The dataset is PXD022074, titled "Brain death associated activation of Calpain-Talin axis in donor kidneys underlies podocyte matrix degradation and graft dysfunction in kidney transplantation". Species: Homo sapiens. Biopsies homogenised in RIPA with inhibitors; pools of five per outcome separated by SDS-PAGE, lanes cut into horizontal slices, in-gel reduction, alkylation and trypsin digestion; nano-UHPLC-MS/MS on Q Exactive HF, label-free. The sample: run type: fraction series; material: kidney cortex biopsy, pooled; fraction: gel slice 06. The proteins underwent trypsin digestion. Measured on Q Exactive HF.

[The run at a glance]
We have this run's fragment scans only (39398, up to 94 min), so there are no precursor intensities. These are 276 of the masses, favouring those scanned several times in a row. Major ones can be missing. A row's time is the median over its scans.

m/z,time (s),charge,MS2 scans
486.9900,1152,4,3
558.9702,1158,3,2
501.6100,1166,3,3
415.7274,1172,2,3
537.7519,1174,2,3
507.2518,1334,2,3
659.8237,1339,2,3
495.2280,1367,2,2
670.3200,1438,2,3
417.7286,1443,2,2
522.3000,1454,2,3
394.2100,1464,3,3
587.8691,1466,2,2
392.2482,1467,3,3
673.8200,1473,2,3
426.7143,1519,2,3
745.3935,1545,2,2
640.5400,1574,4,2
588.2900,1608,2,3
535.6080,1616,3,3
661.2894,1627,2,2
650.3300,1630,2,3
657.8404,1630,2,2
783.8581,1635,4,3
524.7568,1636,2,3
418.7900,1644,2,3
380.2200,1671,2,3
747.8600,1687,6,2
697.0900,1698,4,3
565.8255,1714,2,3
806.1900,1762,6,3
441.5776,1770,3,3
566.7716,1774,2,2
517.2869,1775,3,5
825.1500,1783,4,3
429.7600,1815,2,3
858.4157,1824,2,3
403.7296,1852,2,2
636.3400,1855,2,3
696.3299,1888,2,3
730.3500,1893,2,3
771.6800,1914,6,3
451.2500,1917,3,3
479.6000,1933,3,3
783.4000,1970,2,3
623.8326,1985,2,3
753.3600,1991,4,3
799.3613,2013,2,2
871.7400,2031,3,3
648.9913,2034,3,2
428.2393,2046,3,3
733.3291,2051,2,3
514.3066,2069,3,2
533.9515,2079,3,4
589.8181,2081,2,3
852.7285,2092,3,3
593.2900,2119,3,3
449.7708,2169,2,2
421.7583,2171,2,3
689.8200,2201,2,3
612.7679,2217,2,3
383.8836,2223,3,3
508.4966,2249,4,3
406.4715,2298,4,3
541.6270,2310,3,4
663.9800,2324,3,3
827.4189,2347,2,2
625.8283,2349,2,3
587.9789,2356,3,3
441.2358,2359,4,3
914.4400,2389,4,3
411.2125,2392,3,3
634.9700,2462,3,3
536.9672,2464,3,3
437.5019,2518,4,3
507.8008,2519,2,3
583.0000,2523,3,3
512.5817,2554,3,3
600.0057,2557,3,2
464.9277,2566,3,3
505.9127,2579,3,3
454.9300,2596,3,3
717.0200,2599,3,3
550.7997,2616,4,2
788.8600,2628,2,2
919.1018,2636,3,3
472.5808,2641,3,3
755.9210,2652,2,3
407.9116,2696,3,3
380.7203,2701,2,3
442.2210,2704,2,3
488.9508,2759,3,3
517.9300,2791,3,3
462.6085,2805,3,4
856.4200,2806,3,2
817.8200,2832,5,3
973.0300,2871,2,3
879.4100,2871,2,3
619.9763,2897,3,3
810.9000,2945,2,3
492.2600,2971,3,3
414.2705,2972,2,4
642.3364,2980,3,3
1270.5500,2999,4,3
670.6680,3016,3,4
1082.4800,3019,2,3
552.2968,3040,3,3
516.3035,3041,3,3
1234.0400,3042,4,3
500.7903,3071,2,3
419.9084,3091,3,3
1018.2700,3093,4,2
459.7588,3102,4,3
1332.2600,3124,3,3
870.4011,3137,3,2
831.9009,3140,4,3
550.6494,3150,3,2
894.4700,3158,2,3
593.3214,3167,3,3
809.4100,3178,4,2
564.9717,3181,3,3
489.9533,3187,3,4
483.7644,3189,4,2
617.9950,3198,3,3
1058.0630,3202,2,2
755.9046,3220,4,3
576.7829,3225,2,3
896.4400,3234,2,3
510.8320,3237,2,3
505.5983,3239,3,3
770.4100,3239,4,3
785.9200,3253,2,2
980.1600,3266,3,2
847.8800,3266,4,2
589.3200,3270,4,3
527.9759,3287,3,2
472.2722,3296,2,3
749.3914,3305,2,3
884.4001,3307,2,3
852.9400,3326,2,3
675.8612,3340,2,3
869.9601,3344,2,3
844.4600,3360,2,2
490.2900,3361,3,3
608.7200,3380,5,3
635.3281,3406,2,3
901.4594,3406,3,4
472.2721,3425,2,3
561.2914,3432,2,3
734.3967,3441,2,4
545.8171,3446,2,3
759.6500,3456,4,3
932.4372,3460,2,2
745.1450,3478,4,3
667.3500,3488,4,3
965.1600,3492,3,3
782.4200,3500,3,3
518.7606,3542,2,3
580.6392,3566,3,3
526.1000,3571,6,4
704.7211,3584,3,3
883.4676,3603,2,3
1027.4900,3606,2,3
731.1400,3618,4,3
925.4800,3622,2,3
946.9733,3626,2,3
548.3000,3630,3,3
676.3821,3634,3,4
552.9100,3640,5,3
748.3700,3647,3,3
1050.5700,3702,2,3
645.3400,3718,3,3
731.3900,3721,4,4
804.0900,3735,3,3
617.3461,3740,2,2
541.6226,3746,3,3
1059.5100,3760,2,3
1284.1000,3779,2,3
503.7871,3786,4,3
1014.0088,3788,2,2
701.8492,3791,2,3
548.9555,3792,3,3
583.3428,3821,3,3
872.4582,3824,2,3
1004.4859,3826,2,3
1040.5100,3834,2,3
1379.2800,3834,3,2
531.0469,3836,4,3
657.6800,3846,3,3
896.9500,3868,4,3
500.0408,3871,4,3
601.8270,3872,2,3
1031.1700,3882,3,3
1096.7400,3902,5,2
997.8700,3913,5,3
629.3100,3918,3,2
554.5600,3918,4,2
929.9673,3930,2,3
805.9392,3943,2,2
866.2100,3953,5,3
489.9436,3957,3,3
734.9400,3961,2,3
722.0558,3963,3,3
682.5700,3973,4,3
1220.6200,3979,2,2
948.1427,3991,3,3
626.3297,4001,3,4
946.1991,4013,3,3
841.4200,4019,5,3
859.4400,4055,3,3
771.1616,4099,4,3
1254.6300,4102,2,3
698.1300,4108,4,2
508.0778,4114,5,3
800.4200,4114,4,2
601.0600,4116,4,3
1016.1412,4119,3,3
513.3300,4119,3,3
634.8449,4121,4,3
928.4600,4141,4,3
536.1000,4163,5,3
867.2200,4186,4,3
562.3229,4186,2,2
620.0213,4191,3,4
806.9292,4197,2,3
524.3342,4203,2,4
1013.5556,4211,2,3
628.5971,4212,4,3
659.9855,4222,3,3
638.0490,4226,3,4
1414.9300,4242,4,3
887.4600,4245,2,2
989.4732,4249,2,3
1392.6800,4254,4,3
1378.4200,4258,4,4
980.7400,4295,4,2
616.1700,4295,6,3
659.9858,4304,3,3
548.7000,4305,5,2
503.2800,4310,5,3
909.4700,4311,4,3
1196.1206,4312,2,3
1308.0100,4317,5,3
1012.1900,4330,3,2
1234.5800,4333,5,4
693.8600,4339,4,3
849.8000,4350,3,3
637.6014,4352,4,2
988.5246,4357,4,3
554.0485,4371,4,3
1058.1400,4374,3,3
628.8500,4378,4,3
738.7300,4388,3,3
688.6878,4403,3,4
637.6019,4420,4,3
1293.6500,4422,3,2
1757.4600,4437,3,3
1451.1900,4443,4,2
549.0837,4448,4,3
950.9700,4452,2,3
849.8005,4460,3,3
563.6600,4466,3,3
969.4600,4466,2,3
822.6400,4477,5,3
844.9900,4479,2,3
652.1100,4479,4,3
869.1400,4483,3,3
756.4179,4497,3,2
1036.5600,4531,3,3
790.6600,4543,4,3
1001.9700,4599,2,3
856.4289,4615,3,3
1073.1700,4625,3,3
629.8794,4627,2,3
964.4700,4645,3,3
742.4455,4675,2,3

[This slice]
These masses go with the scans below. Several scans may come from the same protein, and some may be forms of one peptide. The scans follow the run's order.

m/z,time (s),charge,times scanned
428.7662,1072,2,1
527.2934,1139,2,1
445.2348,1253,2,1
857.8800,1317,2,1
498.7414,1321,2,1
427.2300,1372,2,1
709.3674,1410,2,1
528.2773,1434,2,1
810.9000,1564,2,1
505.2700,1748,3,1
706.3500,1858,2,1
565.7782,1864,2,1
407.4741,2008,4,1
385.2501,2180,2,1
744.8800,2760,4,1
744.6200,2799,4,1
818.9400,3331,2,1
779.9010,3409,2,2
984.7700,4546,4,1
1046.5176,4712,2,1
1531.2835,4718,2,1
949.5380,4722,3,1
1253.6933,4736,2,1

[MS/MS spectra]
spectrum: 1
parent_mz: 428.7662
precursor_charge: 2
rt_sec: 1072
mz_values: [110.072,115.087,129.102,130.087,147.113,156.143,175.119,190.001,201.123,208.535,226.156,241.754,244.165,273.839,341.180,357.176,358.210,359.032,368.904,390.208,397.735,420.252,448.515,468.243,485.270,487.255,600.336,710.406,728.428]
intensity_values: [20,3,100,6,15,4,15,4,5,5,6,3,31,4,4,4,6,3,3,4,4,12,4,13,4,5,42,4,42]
Putative peptide: KKLENPK (99%)
From: ATP-dependent RNA helicase DHX29 (DHX29, Q7Z478)
Peak labels:
129.102	y1-H2O
728.428	y6
600.336	y5
244.165	y2
147.113	y1
420.252	parent-NH3^2
358.210	y3
226.156	y2-H2O
130.087	y1-NH3
487.255	y4
341.180	y3-NH3
485.270	int(KLEN)
357.176	int(LEN)

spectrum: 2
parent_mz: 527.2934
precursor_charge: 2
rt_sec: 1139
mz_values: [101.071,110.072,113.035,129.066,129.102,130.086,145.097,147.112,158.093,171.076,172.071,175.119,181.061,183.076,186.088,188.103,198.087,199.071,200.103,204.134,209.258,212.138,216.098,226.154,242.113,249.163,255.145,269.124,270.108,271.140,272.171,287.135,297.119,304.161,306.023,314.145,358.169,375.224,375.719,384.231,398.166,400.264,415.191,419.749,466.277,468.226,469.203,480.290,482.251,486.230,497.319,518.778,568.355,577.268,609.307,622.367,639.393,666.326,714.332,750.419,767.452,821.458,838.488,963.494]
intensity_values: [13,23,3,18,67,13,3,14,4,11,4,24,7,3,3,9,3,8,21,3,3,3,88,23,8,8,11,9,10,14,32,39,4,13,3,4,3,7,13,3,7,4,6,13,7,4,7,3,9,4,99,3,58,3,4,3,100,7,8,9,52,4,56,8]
Putative peptide: TNAQAAPKPR (99%)
From: Microtubule-associated protein 1S (MAP1S, Q66K74)
Peak labels:
639.393	y6
497.319	y4
216.098	b2
568.355	y5
838.488	y8
767.452	y7
287.135	b3
272.171	y2
175.119	y1
226.154	int(PK)
200.103	int(AQ)
271.140	int(AQA)
375.719	y7-NH3^2
101.071	Imm-Q
419.749	y8^2
255.145	y2-NH3
270.108	b3-NH3
750.419	y7-NH3
188.103	a2
269.124	b3-H2O
199.071	b2-NH3
469.203	b5-NH3
398.166	b4-NH3
415.191	b4
158.093	y1-NH3
400.264	y3
821.458	y8-NH3
314.145	int(NAQ)
486.230	b5
518.778	parent-NH3^2
384.231	y7^2
480.290	y4-NH3
198.087	b2-H2O
186.088	int(NA)
622.367	y6-NH3

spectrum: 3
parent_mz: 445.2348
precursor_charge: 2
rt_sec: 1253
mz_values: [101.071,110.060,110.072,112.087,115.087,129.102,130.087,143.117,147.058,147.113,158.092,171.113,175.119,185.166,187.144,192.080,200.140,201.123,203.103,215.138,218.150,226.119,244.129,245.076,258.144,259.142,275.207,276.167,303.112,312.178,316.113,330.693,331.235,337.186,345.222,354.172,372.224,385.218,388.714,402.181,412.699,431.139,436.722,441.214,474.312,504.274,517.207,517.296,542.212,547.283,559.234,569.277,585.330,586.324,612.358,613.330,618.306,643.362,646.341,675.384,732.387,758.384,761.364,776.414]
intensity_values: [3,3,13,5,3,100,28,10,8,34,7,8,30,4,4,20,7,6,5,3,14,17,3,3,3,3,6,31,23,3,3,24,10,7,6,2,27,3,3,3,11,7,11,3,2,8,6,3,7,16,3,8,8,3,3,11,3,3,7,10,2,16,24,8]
Putative peptide: KDEADLAK (99%)
From: ATP-dependent RNA helicase DHX29 (DHX29, Q7Z478)
Peak labels:
129.102	y1-H2O
147.113	y1
130.087	y1-NH3
761.364	y7
226.119	b2-H2O
218.150	y2
436.722	parent-NH3^2
331.235	y3
431.139	int(DEAD)
542.212	b5-NH3
646.341	y6
200.140	y2-H2O
201.123	y2-NH3
316.113	int(DEA)
517.296	y5
559.234	b5
244.129	b2

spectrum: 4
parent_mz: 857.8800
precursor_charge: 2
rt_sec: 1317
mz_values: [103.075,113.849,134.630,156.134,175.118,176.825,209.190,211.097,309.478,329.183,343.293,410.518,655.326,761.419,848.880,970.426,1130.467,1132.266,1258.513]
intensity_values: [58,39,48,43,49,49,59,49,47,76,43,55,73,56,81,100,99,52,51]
Putative peptide: QSLQQC[Carbamidomethyl]GEEGQSAHR (90%)
From: Rho family-interacting cell polarization regulator 1 (RIPOR1, Q6ZS17)
Peak labels:
970.426	y9
1130.467	y10
848.880	parent-H2O^2
329.183	b3
655.326	y6
1258.513	y11
175.118	y1

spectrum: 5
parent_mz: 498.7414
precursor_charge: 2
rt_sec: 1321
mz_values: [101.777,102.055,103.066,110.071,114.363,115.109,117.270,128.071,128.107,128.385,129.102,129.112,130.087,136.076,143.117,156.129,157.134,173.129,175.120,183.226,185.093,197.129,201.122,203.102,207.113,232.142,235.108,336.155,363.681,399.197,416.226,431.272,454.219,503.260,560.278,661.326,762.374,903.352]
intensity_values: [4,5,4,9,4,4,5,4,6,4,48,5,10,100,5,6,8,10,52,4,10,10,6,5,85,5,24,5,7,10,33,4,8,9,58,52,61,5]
Putative peptide: AYTTGSPGSR (99%)
From: Rho family-interacting cell polarization regulator 1 (RIPOR1, Q6ZS17)
Peak labels:
136.076	Imm-Y
207.113	a2
762.374	y8
560.278	y6
661.326	y7
175.120	y1
416.226	y4
235.108	b2
185.093	int(SP)
399.197	y4-NH3
503.260	y5
454.219	y9-H2O^2
336.155	b3
129.112	Imm-R
203.102	int(TT)

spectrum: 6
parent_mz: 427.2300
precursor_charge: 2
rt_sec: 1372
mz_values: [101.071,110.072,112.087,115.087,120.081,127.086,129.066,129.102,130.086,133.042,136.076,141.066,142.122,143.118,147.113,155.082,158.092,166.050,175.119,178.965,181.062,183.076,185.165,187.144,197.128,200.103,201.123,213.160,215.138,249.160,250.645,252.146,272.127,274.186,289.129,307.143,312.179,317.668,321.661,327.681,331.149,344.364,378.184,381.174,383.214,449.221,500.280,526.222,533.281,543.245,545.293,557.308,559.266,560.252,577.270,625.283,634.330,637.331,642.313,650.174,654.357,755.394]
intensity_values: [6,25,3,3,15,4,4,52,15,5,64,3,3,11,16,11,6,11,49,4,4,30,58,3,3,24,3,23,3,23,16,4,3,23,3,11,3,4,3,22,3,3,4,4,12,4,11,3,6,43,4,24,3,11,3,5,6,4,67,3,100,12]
Putative peptide: AQPGPEVR (95%)
From: RNA polymerase II subunit A C-terminal domain phosphatase (CTDP1, Q9Y5B0)
Peak labels:
654.357	y6
175.119	y1
183.076	b2-NH3
557.308	y5
200.103	b2
274.186	y2
327.681	y6^2
250.645	y4^2
500.280	y4
158.092	y1-NH3
101.071	Imm-Q
381.174	int(PGPE)
637.331	y6-NH3
112.087	Imm-R-NH3

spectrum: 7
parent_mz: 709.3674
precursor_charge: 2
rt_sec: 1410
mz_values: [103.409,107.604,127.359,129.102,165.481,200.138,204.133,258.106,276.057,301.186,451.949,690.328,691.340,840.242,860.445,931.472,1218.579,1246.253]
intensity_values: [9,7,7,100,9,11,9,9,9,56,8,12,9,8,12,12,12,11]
Putative peptide: AKSAEAGIAGEAQSK (90%)
From: ATP-dependent RNA helicase DHX29 (DHX29, Q7Z478)
Peak labels:
931.472	y10
860.445	y9
1218.579	y13
690.328	y7
200.138	b2

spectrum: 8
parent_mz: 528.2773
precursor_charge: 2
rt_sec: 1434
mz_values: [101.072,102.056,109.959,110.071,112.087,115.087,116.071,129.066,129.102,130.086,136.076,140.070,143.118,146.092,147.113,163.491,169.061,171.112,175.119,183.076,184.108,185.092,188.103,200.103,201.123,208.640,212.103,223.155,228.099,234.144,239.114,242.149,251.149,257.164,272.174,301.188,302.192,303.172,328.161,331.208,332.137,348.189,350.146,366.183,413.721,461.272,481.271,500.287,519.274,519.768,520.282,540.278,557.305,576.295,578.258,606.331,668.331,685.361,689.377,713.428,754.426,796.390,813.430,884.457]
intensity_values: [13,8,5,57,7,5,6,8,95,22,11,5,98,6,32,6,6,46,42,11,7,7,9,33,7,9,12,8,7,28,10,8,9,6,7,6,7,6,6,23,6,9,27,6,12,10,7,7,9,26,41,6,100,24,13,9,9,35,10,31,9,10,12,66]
Putative peptide: QTHIDINSK (99%)
From: Erbin (ERBIN, Q96RT1)
Peak labels:
129.102	y1-H2O
110.071	Imm-H
147.113	y1
234.144	y2
350.146	b3-NH3
519.768	parent-NH3^2
576.295	y5
130.086	y1-NH3
578.258	b5-NH3
101.072	a1
212.103	b2-H2O
413.721	y7^2
689.377	y6
461.272	y4
519.274	parent-H2O^2
348.189	y3

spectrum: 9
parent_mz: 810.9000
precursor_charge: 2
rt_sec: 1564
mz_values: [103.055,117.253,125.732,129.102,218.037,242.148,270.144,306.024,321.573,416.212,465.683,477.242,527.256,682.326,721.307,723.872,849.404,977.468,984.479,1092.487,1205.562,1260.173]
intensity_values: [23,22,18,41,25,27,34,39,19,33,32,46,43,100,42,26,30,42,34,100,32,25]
Putative peptide: SSLQLDQKEDSQSR (90%)
From: Arf-GAP with SH3 domain, ANK repeat and PH domain-containing protein 1 (ASAP1, Q9ULH1)
Peak labels:
1092.487	y9
477.242	y4
977.468	y8
721.307	y6
270.144	b3-H2O
416.212	b4
1205.562	y10
849.404	y7
242.148	int(LQ)
723.872	y12^2

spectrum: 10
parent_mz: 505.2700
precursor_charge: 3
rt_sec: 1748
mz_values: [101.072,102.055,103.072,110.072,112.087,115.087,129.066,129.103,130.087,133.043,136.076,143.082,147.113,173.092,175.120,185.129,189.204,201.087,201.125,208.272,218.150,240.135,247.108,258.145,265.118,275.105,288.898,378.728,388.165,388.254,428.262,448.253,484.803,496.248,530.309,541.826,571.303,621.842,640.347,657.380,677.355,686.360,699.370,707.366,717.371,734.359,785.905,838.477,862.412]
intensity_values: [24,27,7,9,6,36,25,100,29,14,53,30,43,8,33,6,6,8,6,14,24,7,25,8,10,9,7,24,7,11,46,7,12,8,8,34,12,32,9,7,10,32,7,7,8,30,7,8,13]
Putative peptide: AAEC[Carbamidomethyl]NIVVTQPRR (99%)
From: ATP-dependent RNA helicase A (DHX9, Q08211)
Peak labels:
428.262	y7^2
115.087	a2
541.826	y9^2
175.120	y1
621.842	y10^2
686.360	y11^2
143.082	b2
102.055	Imm-E
101.072	Imm-Q
378.728	y6^2
133.043	Imm-C(cam)
484.803	y8^2
677.355	y11-H2O^2
640.347	y5-NH3
657.380	y5
388.165	int(C[Carbamidomethyl]NI)
112.087	Imm-R-NH3

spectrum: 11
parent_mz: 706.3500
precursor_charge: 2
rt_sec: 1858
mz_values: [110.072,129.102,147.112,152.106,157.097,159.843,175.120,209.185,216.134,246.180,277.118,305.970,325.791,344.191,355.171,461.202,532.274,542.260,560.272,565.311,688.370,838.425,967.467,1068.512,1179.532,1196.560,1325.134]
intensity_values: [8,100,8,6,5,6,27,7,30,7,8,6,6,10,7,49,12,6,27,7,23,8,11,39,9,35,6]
Putative peptide: SKQTEC[Carbamidomethyl]LNYIR (90%)
From: Semaphorin-4D (SEMA4D, Q92854)
Peak labels:
1068.512	y8
1196.560	y9
216.134	b2
175.120	y1
967.467	y7
344.191	b3
1179.532	y9-NH3
838.425	y6
565.311	y4

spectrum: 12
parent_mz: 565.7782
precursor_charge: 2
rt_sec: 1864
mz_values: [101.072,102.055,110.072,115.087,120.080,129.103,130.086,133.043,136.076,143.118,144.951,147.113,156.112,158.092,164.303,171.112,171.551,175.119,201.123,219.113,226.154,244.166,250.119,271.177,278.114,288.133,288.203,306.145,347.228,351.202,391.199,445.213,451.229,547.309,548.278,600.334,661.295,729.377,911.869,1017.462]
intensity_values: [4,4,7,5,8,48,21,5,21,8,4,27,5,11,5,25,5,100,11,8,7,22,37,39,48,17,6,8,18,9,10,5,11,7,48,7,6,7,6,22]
Putative peptide: IGAC[Carbamidomethyl]ELNEPK (98%)
From: ATP-dependent RNA helicase DHX29 (DHX29, Q7Z478)
Peak labels:
129.103	y1-H2O
147.113	y1
171.112	b2
1017.462	y9
244.166	y2
130.086	y1-NH3
143.118	a2
729.377	y6
226.154	y2-H2O
600.334	y5
133.043	Imm-C(cam)
102.055	Imm-E

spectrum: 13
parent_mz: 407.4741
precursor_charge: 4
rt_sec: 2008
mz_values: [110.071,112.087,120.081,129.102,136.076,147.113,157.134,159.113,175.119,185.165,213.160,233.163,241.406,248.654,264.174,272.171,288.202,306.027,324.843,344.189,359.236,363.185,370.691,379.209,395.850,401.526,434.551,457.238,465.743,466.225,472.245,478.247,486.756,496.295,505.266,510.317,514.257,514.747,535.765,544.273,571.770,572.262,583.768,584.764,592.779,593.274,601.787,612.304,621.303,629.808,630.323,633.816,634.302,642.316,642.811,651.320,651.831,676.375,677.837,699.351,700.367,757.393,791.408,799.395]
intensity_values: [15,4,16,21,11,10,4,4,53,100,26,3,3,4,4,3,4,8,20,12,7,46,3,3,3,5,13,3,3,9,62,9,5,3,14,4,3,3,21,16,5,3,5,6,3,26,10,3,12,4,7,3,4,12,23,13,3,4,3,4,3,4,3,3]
Putative peptide: IVLVDDREC[Carbamidomethyl]PVRR (99%)
From: Phosphoribosylformylglycinamidine synthase (PFAS, O15067)
Peak labels:
185.165	a2
472.245	y11^3
175.119	y1
363.185	y8^3
593.274	y9-NH3^2
213.160	b2
642.811	y10-NH3^2
535.765	y8-NH3^2
324.843	y7^3
544.273	y8^2
505.266	y12^3
434.551	y10^3
651.320	y10^2
344.189	y5^2
642.316	y10-H2O^2
601.787	y9^2
478.247	y7-NH3^2
401.526	y9^3
486.756	y7^2
699.351	y11-NH3^2
112.087	Imm-R-NH3
264.174	y4^2
757.393	y12^2
510.317	y4-NH3
592.779	y9-H2O^2
799.395	y6-NH3

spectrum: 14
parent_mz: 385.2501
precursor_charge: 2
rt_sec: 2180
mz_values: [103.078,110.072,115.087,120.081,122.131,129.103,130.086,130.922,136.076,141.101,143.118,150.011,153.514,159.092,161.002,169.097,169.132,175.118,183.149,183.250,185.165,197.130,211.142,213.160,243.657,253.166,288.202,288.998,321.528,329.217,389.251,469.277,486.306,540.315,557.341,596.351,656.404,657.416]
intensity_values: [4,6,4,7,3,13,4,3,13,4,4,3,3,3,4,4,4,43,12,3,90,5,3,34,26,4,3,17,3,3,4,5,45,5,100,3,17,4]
Putative peptide: LVAPTLR (99%)
From: Platelet-derived growth factor receptor alpha (PDGFRA, P16234)
Peak labels:
557.341	y5
185.165	a2
486.306	y4
175.118	y1
213.160	b2
243.657	y4^2
656.404	y6
469.277	y4-NH3
540.315	y5-NH3
389.251	y3
141.101	int(AP-CO)
169.097	int(AP)
288.202	y2

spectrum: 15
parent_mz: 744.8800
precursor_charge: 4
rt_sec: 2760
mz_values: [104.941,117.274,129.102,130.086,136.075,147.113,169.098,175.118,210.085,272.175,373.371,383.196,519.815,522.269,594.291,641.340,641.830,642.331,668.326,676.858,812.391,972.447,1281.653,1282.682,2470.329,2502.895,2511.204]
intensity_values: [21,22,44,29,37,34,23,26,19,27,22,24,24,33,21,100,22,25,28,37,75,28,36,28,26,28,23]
Putative peptide: RPETPSSGPLDEEGAVAPVLANGHAPYSR at M+2 (90%)
From: Rho family-interacting cell polarization regulator 1 (RIPOR1, Q6ZS17)
Peak labels:
641.340	y12^2
812.391	b8
676.858	y13^2
136.075	Imm-Y
1281.653	y12
522.269	y4
972.447	y9
668.326	b6
175.118	y1
169.098	int(AP)

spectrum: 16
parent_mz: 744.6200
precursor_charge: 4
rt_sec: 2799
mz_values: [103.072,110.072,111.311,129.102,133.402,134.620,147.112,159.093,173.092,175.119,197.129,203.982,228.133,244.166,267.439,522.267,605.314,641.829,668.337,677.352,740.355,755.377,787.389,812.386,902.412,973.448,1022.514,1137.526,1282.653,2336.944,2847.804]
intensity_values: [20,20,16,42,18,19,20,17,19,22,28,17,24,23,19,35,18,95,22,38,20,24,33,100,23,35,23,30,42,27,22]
Putative peptide: RPETPSSGPLDEEGAVAPVLAN[Deamidated]GHAPYSR (90%)
From: Rho family-interacting cell polarization regulator 1 (RIPOR1, Q6ZS17)
Peak labels:
812.386	b8
641.829	y12^2
1282.653	y12
677.352	y13^2
522.267	y4
973.448	y9
787.389	y7
197.129	int(PV)
228.133	int(GAV)
755.377	b7
1022.514	b10
902.412	y8
668.337	b6
175.119	y1
740.355	parent-NH3^4
110.072	Imm-H

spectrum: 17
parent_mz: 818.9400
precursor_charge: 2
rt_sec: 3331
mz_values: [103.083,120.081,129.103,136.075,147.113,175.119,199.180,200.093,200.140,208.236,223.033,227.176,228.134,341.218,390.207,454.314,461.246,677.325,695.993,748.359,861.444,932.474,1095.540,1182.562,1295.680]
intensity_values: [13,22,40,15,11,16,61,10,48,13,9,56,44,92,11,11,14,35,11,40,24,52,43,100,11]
Putative peptide: AGVISAPQSHARASAGR at M+1 (90%)
From: Synaptojanin-1 (SYNJ1, O43426)
Peak labels:
341.218	b4
200.140	a3
228.134	b3
175.119	y1
461.246	y5
390.207	y4

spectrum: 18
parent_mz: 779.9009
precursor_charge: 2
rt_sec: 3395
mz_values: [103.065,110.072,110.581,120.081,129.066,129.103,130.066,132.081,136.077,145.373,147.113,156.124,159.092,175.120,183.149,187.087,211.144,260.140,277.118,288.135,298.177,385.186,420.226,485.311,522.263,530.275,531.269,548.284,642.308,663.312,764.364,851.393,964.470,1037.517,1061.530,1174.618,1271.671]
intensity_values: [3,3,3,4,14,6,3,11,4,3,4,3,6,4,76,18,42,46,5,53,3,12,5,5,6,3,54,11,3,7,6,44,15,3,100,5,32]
Putative peptide: TWPLPLSTDQC[Carbamidomethyl]IK (99%)
From: Sodium-coupled monocarboxylate transporter 2 (SLC5A12, Q1EHB4)
Peak labels:
1061.530	y9
183.149	int(PL-CO)
531.269	y9^2
288.135	b2
260.140	a2
851.393	y7
211.144	int(PL)
1271.671	y11
964.470	y8
385.186	b3
548.284	y4
663.312	y5
764.364	y6
522.263	y9-H2O^2
159.092	Imm-W
129.103	y1-H2O
420.226	y3
1174.618	y10
147.113	y1
298.177	int(PLS)
642.308	int(PLSTDQ)
530.275	y4-H2O

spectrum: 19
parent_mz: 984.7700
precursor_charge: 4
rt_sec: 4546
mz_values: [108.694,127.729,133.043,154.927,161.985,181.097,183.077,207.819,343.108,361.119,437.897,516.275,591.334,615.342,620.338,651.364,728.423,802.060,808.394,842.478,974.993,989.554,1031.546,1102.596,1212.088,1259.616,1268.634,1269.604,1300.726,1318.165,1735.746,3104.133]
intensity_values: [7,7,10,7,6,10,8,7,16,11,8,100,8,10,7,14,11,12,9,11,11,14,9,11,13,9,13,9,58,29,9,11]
Putative peptide: EAC[Carbamidomethyl]ITVAHLSTVLGN[Deamidated]KFDHGAEAIVPTLFNLVPNSAK at M+1 (90%)
From: CLIP-associating protein 2 (CLASP2, O75122)
Peak labels:
516.275	y5
1300.726	y12
1318.165	b25^2
343.108	b3-H2O
989.554	y9
1268.634	b24^2
1212.088	b23^2
361.119	b3
728.423	y7
842.478	y8
133.043	Imm-C(cam)
615.342	y6
808.394	b23^3
1259.616	b24-H2O^2
183.077	b2-H2O

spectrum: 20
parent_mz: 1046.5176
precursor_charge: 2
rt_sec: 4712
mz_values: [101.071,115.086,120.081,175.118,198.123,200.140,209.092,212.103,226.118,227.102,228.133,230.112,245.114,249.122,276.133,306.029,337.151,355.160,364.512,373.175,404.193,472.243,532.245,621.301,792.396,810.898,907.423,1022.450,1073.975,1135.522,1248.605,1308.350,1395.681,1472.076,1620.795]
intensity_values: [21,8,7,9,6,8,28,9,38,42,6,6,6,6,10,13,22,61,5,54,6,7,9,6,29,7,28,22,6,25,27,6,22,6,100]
Putative peptide: [Acetyl]-TTQVPQFILDDFIQNDR (90%)
From: ATP-dependent RNA helicase A (DHX9, Q08211)
Peak labels:
1620.795	y13
355.160	b3-H2O
373.175	b3
227.102	b2-H2O
226.118	int(PQ)
792.396	y6
907.423	y7
1248.605	y10
1135.522	y9
1395.681	y11
1022.450	y8
101.071	Imm-Q
276.133	int(QF)
532.245	y4
212.103	int(TQ-H2O)
175.118	y1
200.140	int(QV-CO)
120.081	Imm-F
472.243	b4
810.898	y13^2
198.123	int(PQ-CO)
228.133	int(QV)
404.193	y3
230.112	int(TQ)
245.114	b2

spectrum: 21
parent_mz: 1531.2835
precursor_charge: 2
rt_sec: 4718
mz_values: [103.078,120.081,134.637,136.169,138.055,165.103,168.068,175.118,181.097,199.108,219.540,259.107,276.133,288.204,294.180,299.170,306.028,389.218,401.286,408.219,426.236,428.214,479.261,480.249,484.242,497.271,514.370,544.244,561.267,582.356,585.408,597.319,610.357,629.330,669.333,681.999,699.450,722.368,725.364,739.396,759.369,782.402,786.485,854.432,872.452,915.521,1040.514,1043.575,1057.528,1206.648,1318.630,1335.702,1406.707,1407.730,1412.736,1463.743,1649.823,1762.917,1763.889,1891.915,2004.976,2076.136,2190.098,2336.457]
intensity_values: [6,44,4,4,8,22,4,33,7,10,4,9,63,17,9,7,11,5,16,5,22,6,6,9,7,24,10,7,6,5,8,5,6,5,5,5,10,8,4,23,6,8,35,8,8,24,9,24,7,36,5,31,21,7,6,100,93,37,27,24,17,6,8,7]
Putative peptide: FQLGDPTLNALEIWGAEYQESNALLLR (99%)
From: Phosphoribosylformylglycinamidine synthase (PFAS, O15067)
Peak labels:
1463.743	y13
1649.823	y14
276.133	b2
120.081	Imm-F
1762.917	y15
1206.648	y10
786.485	y7
175.118	y1
1335.702	y11
497.271	int(PTLNA)
915.521	y8
1043.575	y9
426.236	int(PTLN)
1406.707	y12
288.204	y2
401.286	y3
514.370	y4
199.108	int(PT)
699.450	y6
1040.514	b10-NH3
259.107	b2-NH3
872.452	b8
585.408	y5
2190.098	y19
854.432	b8-H2O
1057.528	b10
299.170	int(QLG)
544.244	b5-NH3
181.097	int(PT-H2O)
759.369	b7
610.357	int(PTLNAL)
561.267	b5
428.214	int(NALE)
1412.736	b13
389.218	b3

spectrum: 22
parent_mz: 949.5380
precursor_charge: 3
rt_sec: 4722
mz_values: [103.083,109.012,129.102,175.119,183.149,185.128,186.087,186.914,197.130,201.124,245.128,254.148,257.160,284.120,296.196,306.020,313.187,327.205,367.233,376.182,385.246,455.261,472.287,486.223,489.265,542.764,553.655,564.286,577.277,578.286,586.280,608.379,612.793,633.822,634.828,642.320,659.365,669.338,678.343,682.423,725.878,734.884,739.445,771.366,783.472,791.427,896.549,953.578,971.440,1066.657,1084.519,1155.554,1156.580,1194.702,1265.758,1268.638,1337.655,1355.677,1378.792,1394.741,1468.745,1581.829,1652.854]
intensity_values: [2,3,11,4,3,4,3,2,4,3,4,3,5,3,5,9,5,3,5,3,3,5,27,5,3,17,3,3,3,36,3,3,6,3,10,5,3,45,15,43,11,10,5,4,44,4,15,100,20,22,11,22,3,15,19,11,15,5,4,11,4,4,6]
Putative peptide: LARGEDEAELALSLLAQLGITPLPLSR (99%)
From: Microtubule-associated protein 1S (MAP1S, Q66K74)
Peak labels:
953.578	y9
669.338	b13-H2O^2
783.472	y7
682.423	y6
578.286	b11^2
472.287	y4
1155.554	b11
1066.657	y10
971.440	b9
1265.758	y12
542.764	b10^2
678.343	b13^2
1337.655	b13-H2O
1194.702	y11
896.549	y8
1084.519	b10
1268.638	b12
725.878	b14-H2O^2
734.884	b14^2
634.828	b12^2
455.261	y4-NH3
642.320	b6
313.187	int(LAQ)
1355.677	b13
486.223	b9^2
175.119	y1
771.366	b7
185.128	b2
1581.829	b15
791.427	b15^2
1468.745	b14
245.128	y2-NH3
201.124	int(LS)
385.246	int(LALS)

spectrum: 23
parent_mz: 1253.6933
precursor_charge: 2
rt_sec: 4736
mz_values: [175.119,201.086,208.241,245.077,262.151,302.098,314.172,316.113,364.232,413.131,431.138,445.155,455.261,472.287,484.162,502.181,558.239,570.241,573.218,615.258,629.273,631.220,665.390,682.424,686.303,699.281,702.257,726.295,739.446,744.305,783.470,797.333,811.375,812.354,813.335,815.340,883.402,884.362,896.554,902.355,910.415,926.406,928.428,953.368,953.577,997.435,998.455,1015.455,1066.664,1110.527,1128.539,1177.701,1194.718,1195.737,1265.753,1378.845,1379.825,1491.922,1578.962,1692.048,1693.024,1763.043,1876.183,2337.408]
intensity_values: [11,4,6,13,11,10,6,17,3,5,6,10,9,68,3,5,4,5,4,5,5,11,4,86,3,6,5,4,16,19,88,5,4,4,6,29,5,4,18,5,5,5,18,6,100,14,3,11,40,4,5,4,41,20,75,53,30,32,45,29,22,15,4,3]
Compared with scan 22, this peptide measures about 340.22 Da lighter. Shared peaks include that scan's y4, y6, y7, y8, y9, y10, y11 and y12. Shifted by that mass: that scan's b6 to 302.098 (b3 here), b7 to 431.138 (b4 here), b9 to 631.220 (b6 here), b10 to 744.305 (b7 here), b11 to 815.340 (b8 here).
Putative peptide: GEDEAELALSLLAQLGITPLPLSR (99%)
From: Microtubule-associated protein 1S (MAP1S, Q66K74)
Peak labels:
953.577	y9
783.470	y7
682.424	y6
1265.753	y12
472.287	y4
1378.845	y13
1578.962	y15
1194.718	y11
1066.664	y10
1491.922	y14
815.340	b8
1692.048	y16
744.305	b7
928.428	b9
896.554	y8
316.113	int(DEA)
245.077	int(ED)
631.220	b6
1015.455	b10
175.119	y1
262.151	y2
302.098	b3
445.155	int(EDEA)
455.261	y4-NH3
314.172	int(AEL)
431.138	b4
502.181	b5
797.333	b8-H2O
1128.539	b11
413.131	b4-H2O
910.415	b9-H2O
1177.701	y11-NH3
726.295	b7-H2O
201.086	int(EA)
1110.527	b11-H2O
665.390	y6-NH3
484.162	b5-H2O

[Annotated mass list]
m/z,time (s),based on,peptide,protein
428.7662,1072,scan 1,KKLENPK,DHX29
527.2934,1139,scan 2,TNAQAAPKPR,MAP1S
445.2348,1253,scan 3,KDEADLAK,DHX29
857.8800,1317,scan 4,QSLQQC[Carbamidomethyl]GEEGQSAHR,RIPOR1
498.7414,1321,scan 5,AYTTGSPGSR,RIPOR1
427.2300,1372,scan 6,AQPGPEVR,CTDP1
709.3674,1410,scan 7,AKSAEAGIAGEAQSK,DHX29
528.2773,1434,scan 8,QTHIDINSK,ERBIN
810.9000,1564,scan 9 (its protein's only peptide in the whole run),SSLQLDQKEDSQSR,ASAP1 (rests on one peptide)
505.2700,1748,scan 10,AAEC[Carbamidomethyl]NIVVTQPRR,DHX9
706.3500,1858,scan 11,SKQTEC[Carbamidomethyl]LNYIR,SEMA4D
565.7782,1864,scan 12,IGAC[Carbamidomethyl]ELNEPK,DHX29
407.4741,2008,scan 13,IVLVDDREC[Carbamidomethyl]PVRR,PFAS
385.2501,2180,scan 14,LVAPTLR,PDGFRA
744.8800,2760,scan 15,RPETPSSGPLDEEGAVAPVLANGHAPYSR at M+2,RIPOR1
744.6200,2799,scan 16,RPETPSSGPLDEEGAVAPVLAN[Deamidated]GHAPYSR,RIPOR1
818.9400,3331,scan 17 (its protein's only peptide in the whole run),AGVISAPQSHARASAGR at M+1,SYNJ1 (rests on one peptide)
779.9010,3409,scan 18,TWPLPLSTDQC[Carbamidomethyl]IK,SLC5A12
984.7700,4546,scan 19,EAC[Carbamidomethyl]ITVAHLSTVLGN[Deamidated]KFDHGAEAIVPTLFNLVPNSAK at M+1,CLASP2
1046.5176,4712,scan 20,[Acetyl]-TTQVPQFILDDFIQNDR,DHX9
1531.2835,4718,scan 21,FQLGDPTLNALEIWGAEYQESNALLLR,PFAS
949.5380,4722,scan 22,LARGEDEAELALSLLAQLGITPLPLSR,MAP1S
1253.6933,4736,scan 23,GEDEAELALSLLAQLGITPLPLSR,MAP1S

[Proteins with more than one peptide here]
- Scans 1, 3, 7 and 12: 4 peptides of ATP-dependent RNA helicase DHX29 (DHX29, Q7Z478). These scans cover residues 25-39, 1056-1065, 1118-1125 and 1342-1348 of its 1369 residues.
- Scans 2, 22 and 23: 3 peptides of Microtubule-associated protein 1S (MAP1S, Q66K74). These scans cover residues 348-374 and 554-563 of its 1059 residues.
- Scans 4, 5, 15 and 16: 3 peptides of Rho family-interacting cell polarization regulator 1 (RIPOR1, Q6ZS17). These scans cover residues 166-175, 422-450 and 1186-1200 of its 1223 residues.
- Scans 10 and 20: 2 peptides of ATP-dependent RNA helicase A (DHX9, Q08211). These scans cover residues 418-447 of its 1270 residues.
- Scans 13 and 21: 2 peptides of Phosphoribosylformylglycinamidine synthase (PFAS, O15067). These scans cover residues 542-568 and 598-610 of its 1338 residues.